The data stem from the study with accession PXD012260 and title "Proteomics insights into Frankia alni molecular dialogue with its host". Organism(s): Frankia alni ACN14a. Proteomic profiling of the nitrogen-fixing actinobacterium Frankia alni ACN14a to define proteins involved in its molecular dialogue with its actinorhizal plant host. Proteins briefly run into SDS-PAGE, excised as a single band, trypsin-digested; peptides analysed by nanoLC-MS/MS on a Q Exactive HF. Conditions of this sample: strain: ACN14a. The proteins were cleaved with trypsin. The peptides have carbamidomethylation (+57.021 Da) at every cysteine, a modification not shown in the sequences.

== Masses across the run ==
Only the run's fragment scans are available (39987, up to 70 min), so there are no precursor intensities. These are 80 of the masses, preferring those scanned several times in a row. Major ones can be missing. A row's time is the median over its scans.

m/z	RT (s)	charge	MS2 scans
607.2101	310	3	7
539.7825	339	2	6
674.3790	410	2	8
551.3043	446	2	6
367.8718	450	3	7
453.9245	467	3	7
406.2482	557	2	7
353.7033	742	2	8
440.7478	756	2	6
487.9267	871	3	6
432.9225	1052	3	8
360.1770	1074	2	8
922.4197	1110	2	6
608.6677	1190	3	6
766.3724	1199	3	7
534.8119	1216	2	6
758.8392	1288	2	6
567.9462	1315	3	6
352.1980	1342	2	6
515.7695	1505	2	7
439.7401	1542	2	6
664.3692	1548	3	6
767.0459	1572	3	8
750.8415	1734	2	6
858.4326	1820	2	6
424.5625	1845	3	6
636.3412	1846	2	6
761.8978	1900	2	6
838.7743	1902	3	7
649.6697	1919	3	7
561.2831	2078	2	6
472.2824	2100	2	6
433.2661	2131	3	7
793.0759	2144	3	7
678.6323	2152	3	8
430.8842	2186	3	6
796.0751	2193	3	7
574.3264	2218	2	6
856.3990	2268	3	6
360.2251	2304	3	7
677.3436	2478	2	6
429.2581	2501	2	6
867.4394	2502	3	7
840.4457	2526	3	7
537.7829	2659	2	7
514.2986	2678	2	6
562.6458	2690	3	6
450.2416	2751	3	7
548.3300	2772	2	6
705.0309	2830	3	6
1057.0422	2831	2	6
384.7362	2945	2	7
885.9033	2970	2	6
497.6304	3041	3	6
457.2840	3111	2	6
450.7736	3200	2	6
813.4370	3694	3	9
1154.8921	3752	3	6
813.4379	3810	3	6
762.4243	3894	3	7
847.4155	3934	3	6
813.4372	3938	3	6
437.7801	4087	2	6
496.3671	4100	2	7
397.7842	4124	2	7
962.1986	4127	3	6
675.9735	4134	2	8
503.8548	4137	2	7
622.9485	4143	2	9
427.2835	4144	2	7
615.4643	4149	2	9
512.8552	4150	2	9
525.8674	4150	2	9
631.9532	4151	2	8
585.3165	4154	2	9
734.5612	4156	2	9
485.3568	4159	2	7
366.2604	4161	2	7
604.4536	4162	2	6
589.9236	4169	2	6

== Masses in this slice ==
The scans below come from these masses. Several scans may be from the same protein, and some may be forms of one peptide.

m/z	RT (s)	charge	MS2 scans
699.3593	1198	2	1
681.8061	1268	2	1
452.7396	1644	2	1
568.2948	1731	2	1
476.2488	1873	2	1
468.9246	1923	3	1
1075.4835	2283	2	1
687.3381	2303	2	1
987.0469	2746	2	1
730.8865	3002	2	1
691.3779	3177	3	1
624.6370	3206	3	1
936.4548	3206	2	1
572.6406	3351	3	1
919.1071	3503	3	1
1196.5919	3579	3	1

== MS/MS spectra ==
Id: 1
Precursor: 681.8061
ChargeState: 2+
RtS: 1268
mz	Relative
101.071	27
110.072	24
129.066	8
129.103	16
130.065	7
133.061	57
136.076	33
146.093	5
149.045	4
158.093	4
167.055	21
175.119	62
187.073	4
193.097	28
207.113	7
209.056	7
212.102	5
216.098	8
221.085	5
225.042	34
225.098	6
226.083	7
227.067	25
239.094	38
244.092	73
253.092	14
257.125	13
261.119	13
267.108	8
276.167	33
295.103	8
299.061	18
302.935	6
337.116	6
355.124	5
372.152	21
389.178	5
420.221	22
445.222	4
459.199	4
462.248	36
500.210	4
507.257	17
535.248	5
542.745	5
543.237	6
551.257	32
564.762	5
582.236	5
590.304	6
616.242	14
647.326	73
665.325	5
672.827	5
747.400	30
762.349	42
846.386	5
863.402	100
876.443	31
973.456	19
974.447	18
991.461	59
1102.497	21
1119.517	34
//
Top hit: DQQQTDGQWTR
Match probability: 99%
Other possibilities: nothing close
Ions assigned:
mz,ion
101.07,immonium Q
158.09,y1-NH3
175.12,y1
216.10,a2
226.08,b2-H2O
227.07,b2-NH3
244.09,b2
257.13,QQ internal
276.17,y2
355.12,b3-NH3
372.15,b3
445.22,y3-NH3
462.25,y3
500.21,b4
551.26,y9-H2O^2
590.30,y4
647.33,y5
762.35,y6
863.40,y7
973.46,y8-H2O
991.46,y8
1102.50,y9-NH3
1119.52,y9

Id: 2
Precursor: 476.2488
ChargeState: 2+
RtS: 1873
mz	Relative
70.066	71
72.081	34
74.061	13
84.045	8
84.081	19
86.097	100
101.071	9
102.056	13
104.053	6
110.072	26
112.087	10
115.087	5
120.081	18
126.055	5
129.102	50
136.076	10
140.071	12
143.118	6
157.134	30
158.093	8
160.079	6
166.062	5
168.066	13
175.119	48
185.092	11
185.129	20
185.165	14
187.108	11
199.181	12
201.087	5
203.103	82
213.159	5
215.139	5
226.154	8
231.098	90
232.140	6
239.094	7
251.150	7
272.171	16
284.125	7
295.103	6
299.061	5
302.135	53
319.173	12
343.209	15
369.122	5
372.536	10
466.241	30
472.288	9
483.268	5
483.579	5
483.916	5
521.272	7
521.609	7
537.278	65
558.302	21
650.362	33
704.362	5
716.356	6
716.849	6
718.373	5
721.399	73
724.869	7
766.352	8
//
Top hit: TEALAFSGR
Match probability: 99%
Other possibilities: nothing close
Ions assigned:
mz,ion
74.06,a1
84.05,immonium E-H2O
86.10,immonium L/I
102.06,immonium E
112.09,immonium R-NH3
120.08,immonium F
157.13,AL-CO internal
158.09,y1-NH3
175.12,y1
185.13,AL internal
201.09,EA internal
203.10,a2
231.10,b2
232.14,y2
284.13,b3-H2O
302.14,b3
319.17,y3
466.24,y4
537.28,y5
650.36,y6
721.40,y7

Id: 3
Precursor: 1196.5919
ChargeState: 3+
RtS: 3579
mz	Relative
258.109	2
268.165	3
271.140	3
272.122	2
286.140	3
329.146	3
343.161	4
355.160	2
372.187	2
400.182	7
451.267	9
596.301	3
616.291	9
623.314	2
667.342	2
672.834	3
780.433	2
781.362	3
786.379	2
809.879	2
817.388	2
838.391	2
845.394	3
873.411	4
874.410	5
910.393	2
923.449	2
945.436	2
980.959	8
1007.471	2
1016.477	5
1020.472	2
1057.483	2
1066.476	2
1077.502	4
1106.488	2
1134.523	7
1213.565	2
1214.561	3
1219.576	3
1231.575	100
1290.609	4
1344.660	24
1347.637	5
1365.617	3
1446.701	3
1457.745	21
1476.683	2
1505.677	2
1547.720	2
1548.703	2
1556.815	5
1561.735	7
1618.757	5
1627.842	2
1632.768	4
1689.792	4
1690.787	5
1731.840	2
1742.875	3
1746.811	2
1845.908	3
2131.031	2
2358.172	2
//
Top hit: AAGAEPVALWHGDDDLAGVDAVILPGGFSYGDYLR
Match probability: 99%
Other possibilities: nothing close
Ions assigned:
mz,ion
258.11,GAE internal
268.17,PVA internal
271.14,b4
272.12,GVD internal
286.14,VDA internal
329.15,AGAE internal
343.16,AGVD internal
355.16,GAEP internal
372.19,a5
400.18,b5
451.27,y3
596.30,b7
616.29,y11^2
623.31,y5
667.34,b8
672.83,y12^2
780.43,b9
786.38,y6
809.88,b16^2
845.39,b17^2
873.41,y7
923.45,b19^2
980.96,b20^2
1007.47,b21-H2O^2
1016.48,b21^2
1020.47,y8
1077.50,y9
1134.52,y10
1213.57,y11-H2O
1214.56,y11-NH3
1231.58,y11
1344.66,y12
1457.75,y13
1505.68,b15
1556.82,y14
1618.76,b16
1627.84,y15
1689.79,b17
1690.79,b17 isotope
1742.88,y16
1746.81,b18
2131.03,b22

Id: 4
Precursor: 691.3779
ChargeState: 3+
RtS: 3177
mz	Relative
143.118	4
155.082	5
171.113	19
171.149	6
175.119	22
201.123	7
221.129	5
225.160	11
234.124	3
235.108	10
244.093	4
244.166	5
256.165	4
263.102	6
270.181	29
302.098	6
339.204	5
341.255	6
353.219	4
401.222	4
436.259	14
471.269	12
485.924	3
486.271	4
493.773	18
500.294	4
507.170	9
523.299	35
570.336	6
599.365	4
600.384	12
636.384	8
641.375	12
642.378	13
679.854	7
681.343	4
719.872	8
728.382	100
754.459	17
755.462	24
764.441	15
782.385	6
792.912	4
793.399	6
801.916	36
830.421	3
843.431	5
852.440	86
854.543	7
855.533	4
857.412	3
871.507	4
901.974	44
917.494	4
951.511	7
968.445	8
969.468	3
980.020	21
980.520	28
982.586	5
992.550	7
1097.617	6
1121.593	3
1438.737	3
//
Top hit: IGVVTFPGSLDDRDAALAVR
Match probability: 99%
Other possibilities: nothing close
Ions assigned:
mz,ion
143.12,a2
155.08,PG internal
171.11,b2
175.12,y1
201.12,VT internal
256.17,GVV internal
270.18,b3
436.26,y8^2
493.77,y9^2
600.38,y6
679.85,y13^2
719.87,y14-NH3^2
728.38,y14^2
792.91,y15-H2O^2
793.40,y15-NH3^2
801.92,y15^2
843.43,y16-H2O^2
852.44,y16^2
871.51,y8
901.97,y17^2
951.51,y18^2
980.02,y19^2
980.52,y19^2 isotope
1438.74,y14-NH3
Probable co-eluting peptide: ADDLDATFEMVR [z=2] - b3 302.10, y5 681.34, y6 782.39, y8 968.45

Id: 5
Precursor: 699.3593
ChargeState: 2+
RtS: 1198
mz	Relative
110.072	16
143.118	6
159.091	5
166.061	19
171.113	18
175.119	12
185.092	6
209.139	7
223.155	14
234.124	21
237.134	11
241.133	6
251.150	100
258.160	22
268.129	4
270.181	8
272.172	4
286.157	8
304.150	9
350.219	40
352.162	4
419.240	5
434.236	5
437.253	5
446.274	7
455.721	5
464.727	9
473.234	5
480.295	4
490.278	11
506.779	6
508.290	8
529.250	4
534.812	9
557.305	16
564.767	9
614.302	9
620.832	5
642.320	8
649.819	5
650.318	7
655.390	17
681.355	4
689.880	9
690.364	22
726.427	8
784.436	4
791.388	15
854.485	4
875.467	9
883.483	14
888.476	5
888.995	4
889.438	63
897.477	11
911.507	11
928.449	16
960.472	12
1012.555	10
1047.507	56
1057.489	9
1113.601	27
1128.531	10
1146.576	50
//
Top hit: VAVAEHTEDSIAR
Match probability: 90%
Other possibilities: nothing close
Ions assigned:
mz,ion
110.07,immonium H
143.12,a2
171.11,b2
175.12,y1
270.18,b3
446.27,y4
455.72,y8-H2O^2
464.73,y8^2
529.25,y9^2
564.77,y10^2
614.30,y11^2
649.82,y12^2
650.32,y12^2 isotope
690.36,b7-H2O
791.39,y7
928.45,y8
1057.49,y9
1128.53,y10
Probable co-eluting peptide: LHVSAPAASESTAR [z=2] - b2 251.15, b3 350.22, y4 434.24, b4 437.25, b5 508.29, y9 889.44, y10 960.47, y11 1047.51, y12 1146.58

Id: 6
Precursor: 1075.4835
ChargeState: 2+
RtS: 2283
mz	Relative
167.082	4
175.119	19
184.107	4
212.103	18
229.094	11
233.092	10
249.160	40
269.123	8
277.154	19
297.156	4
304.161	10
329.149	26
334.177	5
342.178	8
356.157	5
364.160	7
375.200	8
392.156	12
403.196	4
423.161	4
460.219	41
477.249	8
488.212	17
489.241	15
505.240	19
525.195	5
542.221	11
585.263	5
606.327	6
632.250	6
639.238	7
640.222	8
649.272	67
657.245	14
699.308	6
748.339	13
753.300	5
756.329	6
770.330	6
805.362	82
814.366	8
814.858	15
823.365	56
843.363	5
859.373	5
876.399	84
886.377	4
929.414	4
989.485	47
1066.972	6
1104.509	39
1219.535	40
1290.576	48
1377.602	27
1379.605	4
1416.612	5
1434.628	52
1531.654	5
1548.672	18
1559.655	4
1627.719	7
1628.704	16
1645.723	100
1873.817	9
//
Top hit: YLGGNPNGSADDIAGVCNAER
Match probability: 99%
Other possibilities: nothing close
Ions assigned:
mz,ion
175.12,y1
184.11,NP-CO internal
212.10,NP internal
229.09,GGN internal
249.16,a2
269.12,GNP internal
277.15,b2
304.16,y2
334.18,b3
342.18,LGGN internal
356.16,PNGS internal
375.20,y3
477.25,a5
488.21,b5-NH3
489.24,y4
505.24,b5
542.22,PNGSAD internal
585.26,b6-NH3
632.25,y5-NH3
649.27,y5
699.31,b7-NH3
748.34,y6
756.33,b8-NH3
805.36,y7
814.37,y16-H2O^2
814.86,y16-NH3^2
823.37,y16^2
843.36,b9-NH3
859.37,y8-NH3
876.40,y8
989.49,y9
1066.97,precursor-NH3^2
1104.51,y10
1219.54,y11
1290.58,y12
1377.60,y13
1416.61,y14-H2O
1434.63,y14
1531.65,y15-NH3
1548.67,y15
1627.72,y16-H2O
1628.70,y16-NH3
1645.72,y16
1873.82,y19

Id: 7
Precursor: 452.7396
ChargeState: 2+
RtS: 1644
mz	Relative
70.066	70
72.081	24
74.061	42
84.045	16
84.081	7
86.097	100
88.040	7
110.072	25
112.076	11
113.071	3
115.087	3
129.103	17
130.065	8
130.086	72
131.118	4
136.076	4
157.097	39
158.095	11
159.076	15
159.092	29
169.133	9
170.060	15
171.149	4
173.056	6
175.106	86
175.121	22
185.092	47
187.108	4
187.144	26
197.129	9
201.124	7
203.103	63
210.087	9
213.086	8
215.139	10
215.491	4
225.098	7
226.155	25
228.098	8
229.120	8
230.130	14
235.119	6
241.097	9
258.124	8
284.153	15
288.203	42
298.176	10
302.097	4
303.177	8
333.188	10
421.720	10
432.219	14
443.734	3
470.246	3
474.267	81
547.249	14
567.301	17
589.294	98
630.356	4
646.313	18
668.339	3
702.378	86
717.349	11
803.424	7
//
Top hit: TTLDGELR
Match probability: 99%
Other possibilities: nothing close
Ions assigned:
mz,ion
74.06,a1
84.05,immonium E-H2O
86.10,immonium L/I
88.04,immonium D
158.10,y1-NH3
173.06,DG internal
175.11,a2
175.12,y1
185.09,b2-H2O
187.14,TL-CO internal
197.13,TL-H2O internal
201.12,LD-CO internal
203.10,b2
215.14,TL internal
229.12,LD internal
288.20,y2
298.18,b3-H2O
302.10,DGE internal
443.73,precursor-H2O^2
474.27,y4
589.29,y5
702.38,y6
803.42,y7
Probable co-eluting peptide: WAVDEGAR [z=2] - b2 258.12, y3 303.18, y4 432.22, y5 547.25, y6 646.31, y7 717.35

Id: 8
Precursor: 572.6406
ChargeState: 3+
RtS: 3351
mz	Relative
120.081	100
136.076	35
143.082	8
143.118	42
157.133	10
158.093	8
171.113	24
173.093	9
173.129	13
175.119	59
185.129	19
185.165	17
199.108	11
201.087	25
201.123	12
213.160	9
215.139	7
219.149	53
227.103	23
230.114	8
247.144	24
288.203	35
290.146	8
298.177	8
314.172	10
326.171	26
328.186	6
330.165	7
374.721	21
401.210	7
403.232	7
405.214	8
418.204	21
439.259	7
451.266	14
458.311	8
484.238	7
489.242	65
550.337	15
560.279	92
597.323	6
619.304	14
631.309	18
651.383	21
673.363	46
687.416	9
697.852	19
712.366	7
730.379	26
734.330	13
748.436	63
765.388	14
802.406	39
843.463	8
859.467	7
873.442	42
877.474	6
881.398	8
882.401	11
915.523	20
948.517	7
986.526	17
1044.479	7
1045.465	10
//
Top hit: FVASPEVLAELAAQDR
Match probability: 90%
Other possibilities: nothing close
Ions assigned:
mz,ion
120.08,immonium F
143.08,AA internal
143.12,VA-CO internal
157.13,LA-CO internal
158.09,y1-NH3
171.11,VA internal
173.09,AE-CO internal
175.12,y1
185.13,LA internal
185.17,VL-CO internal
199.11,PE-CO internal
201.09,AE internal
213.16,VL internal
219.15,a2
227.10,PE internal
247.14,b2
290.15,y2
314.17,LAE internal
326.17,PEV internal
405.21,b4
418.20,y3
439.26,PEVL internal
489.24,y4
560.28,y5
631.31,b6
673.36,y6
712.37,b7-H2O
730.38,b7
802.41,y7
843.46,b8
873.44,y8
986.53,y9

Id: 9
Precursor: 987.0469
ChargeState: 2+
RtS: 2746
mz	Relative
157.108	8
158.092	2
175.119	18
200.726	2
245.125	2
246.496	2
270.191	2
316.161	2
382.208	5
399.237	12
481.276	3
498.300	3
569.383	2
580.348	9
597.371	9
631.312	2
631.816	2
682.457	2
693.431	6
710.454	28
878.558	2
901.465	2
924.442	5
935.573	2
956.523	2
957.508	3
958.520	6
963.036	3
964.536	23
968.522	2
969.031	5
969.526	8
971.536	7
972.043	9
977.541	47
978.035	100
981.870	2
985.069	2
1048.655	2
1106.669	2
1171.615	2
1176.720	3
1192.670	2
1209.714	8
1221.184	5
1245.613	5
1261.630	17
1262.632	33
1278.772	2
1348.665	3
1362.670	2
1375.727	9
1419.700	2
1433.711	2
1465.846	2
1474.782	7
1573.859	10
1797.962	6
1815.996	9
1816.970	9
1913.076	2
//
Top hit: no peptide assigned
Some peaks fit a peptide that may have been co-isolated: RLEVVLPAGLGATSTSSASR [z=2] - y1 175.12, b2 270.19, b3 399.24, b4 498.30, b5 597.37, b6 710.45, y10 924.44, b9 935.57, b10 1048.66, y14 1262.63, y15 1375.73, b15 1465.85, y16 1474.78, y17 1573.86, b19 1797.96

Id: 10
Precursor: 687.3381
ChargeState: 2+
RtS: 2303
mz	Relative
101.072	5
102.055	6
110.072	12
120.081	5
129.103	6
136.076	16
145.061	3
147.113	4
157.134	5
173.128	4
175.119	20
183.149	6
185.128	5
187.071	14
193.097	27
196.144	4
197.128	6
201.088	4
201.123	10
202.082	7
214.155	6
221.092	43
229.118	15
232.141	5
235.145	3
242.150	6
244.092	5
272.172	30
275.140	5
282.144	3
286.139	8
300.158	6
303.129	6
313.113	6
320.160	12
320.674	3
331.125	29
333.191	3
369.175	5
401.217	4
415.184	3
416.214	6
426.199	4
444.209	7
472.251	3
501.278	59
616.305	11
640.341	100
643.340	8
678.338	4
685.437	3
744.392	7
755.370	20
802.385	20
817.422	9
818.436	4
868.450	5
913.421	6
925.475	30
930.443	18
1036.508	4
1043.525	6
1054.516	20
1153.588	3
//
Top hit: GYVEGLDPAAEPR
Match probability: 99%
Other possibilities: nothing close
Ions assigned:
mz,ion
102.06,immonium E
136.08,immonium Y
175.12,y1
187.07,EG internal
193.10,a2
201.09,AE internal
201.12,VE-CO internal
221.09,b2
229.12,VE internal
272.17,y2
282.14,EGL-H2O internal
286.14,VEG internal
300.16,EGL internal
320.16,b3
320.67,y6^2
369.18,PAAE internal
401.22,y3
415.18,EGLD internal
472.25,y4
640.34,y6
678.34,precursor-H2O^2
755.37,y7
868.45,y8
925.48,y9
1036.51,y10-H2O
1054.52,y10
1153.59,y11

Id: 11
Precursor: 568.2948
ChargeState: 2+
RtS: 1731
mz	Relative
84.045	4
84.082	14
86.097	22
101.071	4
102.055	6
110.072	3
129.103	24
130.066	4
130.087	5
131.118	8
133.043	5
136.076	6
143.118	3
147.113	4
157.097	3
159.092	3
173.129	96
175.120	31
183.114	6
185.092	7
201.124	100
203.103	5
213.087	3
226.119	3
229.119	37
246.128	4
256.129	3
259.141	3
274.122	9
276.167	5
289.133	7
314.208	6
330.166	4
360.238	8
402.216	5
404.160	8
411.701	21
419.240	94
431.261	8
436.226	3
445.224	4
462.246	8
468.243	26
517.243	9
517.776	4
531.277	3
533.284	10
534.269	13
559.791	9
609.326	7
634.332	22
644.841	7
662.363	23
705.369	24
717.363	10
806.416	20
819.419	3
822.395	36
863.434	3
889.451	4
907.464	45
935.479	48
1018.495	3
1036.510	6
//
Top hit: VETTATAWTR
Match probability: 90%
Other possibilities: nothing close
Ions assigned:
mz,ion
84.05,immonium E-H2O
102.06,immonium E
159.09,immonium W
175.12,y1
201.12,a2
229.12,b2
259.14,y2-NH3
276.17,y2
330.17,b3
445.22,y3-NH3
462.25,y3
533.28,y4
634.33,y5
705.37,y6
806.42,y7
889.45,y8-H2O
907.46,y8
1018.50,y9-H2O
1036.51,y9
Probable co-eluting peptide: TVLCKDPFR [z=2] - b3 314.21, y3 419.24, y4 534.27, y5 662.36, b6 717.36, y6 822.40, y7 935.48

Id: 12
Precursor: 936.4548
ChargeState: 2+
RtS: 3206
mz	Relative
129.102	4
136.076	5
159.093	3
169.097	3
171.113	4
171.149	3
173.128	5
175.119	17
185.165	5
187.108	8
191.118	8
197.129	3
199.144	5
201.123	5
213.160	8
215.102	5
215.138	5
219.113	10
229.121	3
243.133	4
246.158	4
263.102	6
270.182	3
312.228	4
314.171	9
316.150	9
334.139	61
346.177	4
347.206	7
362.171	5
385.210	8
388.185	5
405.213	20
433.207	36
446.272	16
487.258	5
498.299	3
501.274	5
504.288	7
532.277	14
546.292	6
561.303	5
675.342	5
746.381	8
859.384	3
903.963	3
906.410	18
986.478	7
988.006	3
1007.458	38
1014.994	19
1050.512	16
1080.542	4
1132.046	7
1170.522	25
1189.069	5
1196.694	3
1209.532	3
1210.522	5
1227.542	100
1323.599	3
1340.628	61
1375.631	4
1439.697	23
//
Top hit: AFDVVLGYTCANDVTAR
Match probability: 99%
Other possibilities: nothing close
Ions assigned:
mz,ion
136.08,immonium Y
171.11,LG internal
171.15,VV-CO internal
173.13,VT-CO internal
175.12,y1
185.17,VL-CO internal
187.11,DV-CO internal
191.12,a2
199.14,VV internal
201.12,VT internal
213.16,VL internal
215.10,DV internal
219.11,b2
246.16,y2
263.10,FD internal
270.18,VLG internal
312.23,VVL internal
314.17,DVV internal
316.15,DVT internal
334.14,b3
347.21,y3
362.17,FDV internal
405.21,a4
433.21,b4
446.27,y4
532.28,b5
561.30,y5
675.34,y6
746.38,y7
906.41,y8
1007.46,y9
1170.52,y10
1209.53,y11-H2O
1210.52,y11-NH3
1227.54,y11
1323.60,y12-NH3
1340.63,y12
1439.70,y13

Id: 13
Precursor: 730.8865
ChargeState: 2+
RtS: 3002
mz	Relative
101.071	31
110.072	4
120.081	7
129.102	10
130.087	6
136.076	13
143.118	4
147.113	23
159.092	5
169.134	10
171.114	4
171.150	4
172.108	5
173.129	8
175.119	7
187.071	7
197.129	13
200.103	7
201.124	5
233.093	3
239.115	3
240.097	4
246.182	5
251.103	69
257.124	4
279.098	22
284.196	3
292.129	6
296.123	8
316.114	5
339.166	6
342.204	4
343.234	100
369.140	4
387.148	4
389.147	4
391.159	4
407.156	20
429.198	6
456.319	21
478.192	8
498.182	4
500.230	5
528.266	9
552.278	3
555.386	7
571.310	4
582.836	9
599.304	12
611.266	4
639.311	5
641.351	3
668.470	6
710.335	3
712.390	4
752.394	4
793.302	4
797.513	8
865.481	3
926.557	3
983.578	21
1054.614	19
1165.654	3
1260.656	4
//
Top hit: DYQAGEEIVIPVK
Match probability: 99%
Other possibilities: nothing close
Ions assigned:
mz,ion
101.07,immonium Q
129.10,y1-H2O
130.09,y1-NH3
136.08,immonium Y
147.11,y1
169.13,PV-CO internal
172.11,QA-CO internal
187.07,GE internal
197.13,PV internal
200.10,QA internal
246.18,y2
251.10,a2
279.10,b2
292.13,YQ internal
316.11,GEE internal
342.20,EIV internal
343.23,y3
389.15,b3-H2O
407.16,b3
429.20,GEEI internal
456.32,y4
478.19,b4
555.39,y5
582.84,y11-H2O^2
668.47,y6
793.30,b7
797.51,y7
926.56,y8
983.58,y9
1054.61,y10
1165.65,y11-NH3
Probable co-eluting peptide: QQVIQLLSGYQGK [z=2] - b2 257.12, y5 552.28, y6 639.31, y7 752.39, y8 865.48

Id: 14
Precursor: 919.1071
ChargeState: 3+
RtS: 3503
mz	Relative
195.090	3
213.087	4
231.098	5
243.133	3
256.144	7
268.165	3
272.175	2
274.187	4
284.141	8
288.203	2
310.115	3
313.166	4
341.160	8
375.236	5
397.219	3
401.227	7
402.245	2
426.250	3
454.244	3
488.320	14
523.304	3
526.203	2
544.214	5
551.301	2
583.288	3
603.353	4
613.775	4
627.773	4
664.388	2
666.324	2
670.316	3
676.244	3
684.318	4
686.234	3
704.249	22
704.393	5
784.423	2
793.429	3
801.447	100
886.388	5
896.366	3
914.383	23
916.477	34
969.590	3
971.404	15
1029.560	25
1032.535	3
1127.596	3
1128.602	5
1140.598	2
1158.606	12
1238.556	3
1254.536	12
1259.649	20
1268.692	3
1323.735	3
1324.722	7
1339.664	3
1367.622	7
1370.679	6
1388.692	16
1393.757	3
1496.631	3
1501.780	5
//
Top hit: GHDSFCPIGPWIETELDPTDLSIR
Match probability: 99%
Other possibilities: nothing close
Ions assigned:
mz,ion
195.09,b2
213.09,DP internal
231.10,ET internal
243.13,IE internal
256.14,PW-CO internal
268.17,PIG internal
284.14,PW internal
288.20,y2
310.12,b3
341.16,GPW internal
375.24,y3
401.23,y7^2
454.24,IGPW internal
488.32,y4
526.20,b5-H2O
544.21,b5
551.30,PIGPW internal
603.35,y5
627.77,b11^2
684.32,b12^2
686.23,b6-H2O
704.25,b6
704.39,y6
784.42,y7-NH3
801.45,y7
886.39,a8
896.37,b8-H2O
914.38,b8
916.48,y8
971.40,b9
1029.56,y9
1140.60,y10-H2O
1158.61,y10
1254.54,b11
1259.65,y11
1367.62,b12
1370.68,y12-H2O
1388.69,y12
1501.78,y13

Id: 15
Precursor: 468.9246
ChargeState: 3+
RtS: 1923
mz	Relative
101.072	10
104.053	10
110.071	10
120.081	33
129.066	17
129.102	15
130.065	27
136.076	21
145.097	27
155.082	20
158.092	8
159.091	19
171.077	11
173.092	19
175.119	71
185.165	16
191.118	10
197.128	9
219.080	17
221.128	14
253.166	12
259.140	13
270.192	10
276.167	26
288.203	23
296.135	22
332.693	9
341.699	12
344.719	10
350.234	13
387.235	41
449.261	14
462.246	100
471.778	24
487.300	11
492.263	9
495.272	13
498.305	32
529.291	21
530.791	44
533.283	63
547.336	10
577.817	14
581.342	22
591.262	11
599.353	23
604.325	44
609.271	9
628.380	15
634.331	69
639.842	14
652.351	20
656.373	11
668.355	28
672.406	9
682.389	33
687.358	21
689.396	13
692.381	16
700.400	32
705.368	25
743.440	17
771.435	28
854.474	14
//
Against scan 11, this peptide measures about 269.18 Da heavier. Shared peaks include scan 11's y1, y2, y3, y4, y5 and y6. Shifted by that mass: scan 11's b2 to 498.31 (b4 here), b3 to 599.35 (b5 here).
Top hit: LRVETTATAWTR
Match probability: 99%
Other possibilities: nothing close
Ions assigned:
mz,ion
145.10,TA-CO internal
155.08,TA-H2O internal
158.09,y1-NH3
159.09,immonium W
173.09,TA internal
175.12,y1
253.17,b2-NH3
259.14,y2-NH3
270.19,b2
276.17,y2
341.70,b6-H2O^2
462.25,y3
498.31,b4
533.28,y4
581.34,b5-H2O
599.35,b5
634.33,y5
672.41,a6
682.39,b6-H2O
687.36,y6-H2O
700.40,b6
705.37,y6
743.44,a7
771.44,b7
854.47,b8-H2O

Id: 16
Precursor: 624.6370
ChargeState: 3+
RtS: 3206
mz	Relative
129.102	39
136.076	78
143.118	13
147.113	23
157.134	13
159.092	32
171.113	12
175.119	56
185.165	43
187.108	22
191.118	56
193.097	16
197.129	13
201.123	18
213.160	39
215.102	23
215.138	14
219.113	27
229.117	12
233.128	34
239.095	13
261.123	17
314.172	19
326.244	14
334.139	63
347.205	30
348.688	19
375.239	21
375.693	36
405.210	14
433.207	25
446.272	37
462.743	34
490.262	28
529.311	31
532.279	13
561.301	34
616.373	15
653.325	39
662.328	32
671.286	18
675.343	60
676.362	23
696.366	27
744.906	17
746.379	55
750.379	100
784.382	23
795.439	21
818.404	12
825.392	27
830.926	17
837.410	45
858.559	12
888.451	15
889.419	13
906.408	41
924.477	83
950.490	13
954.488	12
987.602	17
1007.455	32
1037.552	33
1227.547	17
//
Same neutral mass as scan 12, in a different charge state and at about the same time. Shared peaks include scan 12's y3, y4, y5, y6, y7, y8, y9 and y11.
Top hit: AFDVVLGYTCANDVTAR
Match probability: 99%
Other possibilities: nothing close
Ions assigned:
mz,ion
136.08,immonium Y
175.12,y1
191.12,a2
219.11,b2
314.17,DVV internal
334.14,b3
347.21,y3
405.21,a4
433.21,b4
446.27,y4
532.28,b5
561.30,y5
675.34,y6
746.38,y7
906.41,y8
1007.46,y9
1227.55,y11

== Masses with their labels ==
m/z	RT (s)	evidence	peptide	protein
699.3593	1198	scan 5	VAVAEHTEDSIAR	PD-(D/E)XK endonuclease-like domain-containing protein (Q0RCY3)
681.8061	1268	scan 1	DQQQTDGQWTR	2-hydroxyhepta-2,4-diene-1,7-dioate isomerase (Q0RDK1)
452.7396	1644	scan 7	TTLDGELR	2-hydroxyhepta-2,4-diene-1,7-dioate isomerase (Q0RDK1)
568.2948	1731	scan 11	VETTATAWTR	purQ
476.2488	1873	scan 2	TEALAFSGR	PD-(D/E)XK endonuclease-like domain-containing protein (Q0RCY3)
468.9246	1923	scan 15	LRVETTATAWTR	purQ
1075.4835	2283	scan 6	YLGGNPNGSADDIAGVCNAER	purQ
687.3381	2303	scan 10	GYVEGLDPAAEPR	PD-(D/E)XK endonuclease-like domain-containing protein (Q0RCY3)
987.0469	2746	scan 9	unassigned	-
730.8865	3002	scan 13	DYQAGEEIVIPVK	purQ
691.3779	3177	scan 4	IGVVTFPGSLDDRDAALAVR	purQ
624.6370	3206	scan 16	AFDVVLGYTCANDVTAR	2-hydroxyhepta-2,4-diene-1,7-dioate isomerase (Q0RDK1)
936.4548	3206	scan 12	AFDVVLGYTCANDVTAR	2-hydroxyhepta-2,4-diene-1,7-dioate isomerase (Q0RDK1)
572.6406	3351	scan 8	FVASPEVLAELAAQDR	purQ
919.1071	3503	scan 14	GHDSFCPIGPWIETELDPTDLSIR	2-hydroxyhepta-2,4-diene-1,7-dioate isomerase (Q0RDK1)
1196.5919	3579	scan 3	AAGAEPVALWHGDDDLAGVDAVILPGGFSYGDYLR	purQ

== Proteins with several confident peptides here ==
- Scans 1, 7, 12, 14 and 16: 4 peptides of 2-hydroxyhepta-2,4-diene-1,7-dioate isomerase (FRAAL5836, Q0RDK1). These scans cover residues 133-160 and 163-194 of its 259 residues.
- Scans 2, 5 and 10: 3 peptides of PD-(D/E)XK endonuclease-like domain-containing protein (FRAAL6067, Q0RCY3). These scans cover residues 100-112, 122-130 and 192-204 of its 269 residues.
- Scans 3, 4, 6, 8, 11, 13 and 15: 7 peptides of Phosphoribosylformylglycinamidine synthase subunit PurQ (purQ, Q0RB41). These scans cover residues 12-66, 125-149, 155-170 and 175-195 of its 233 residues.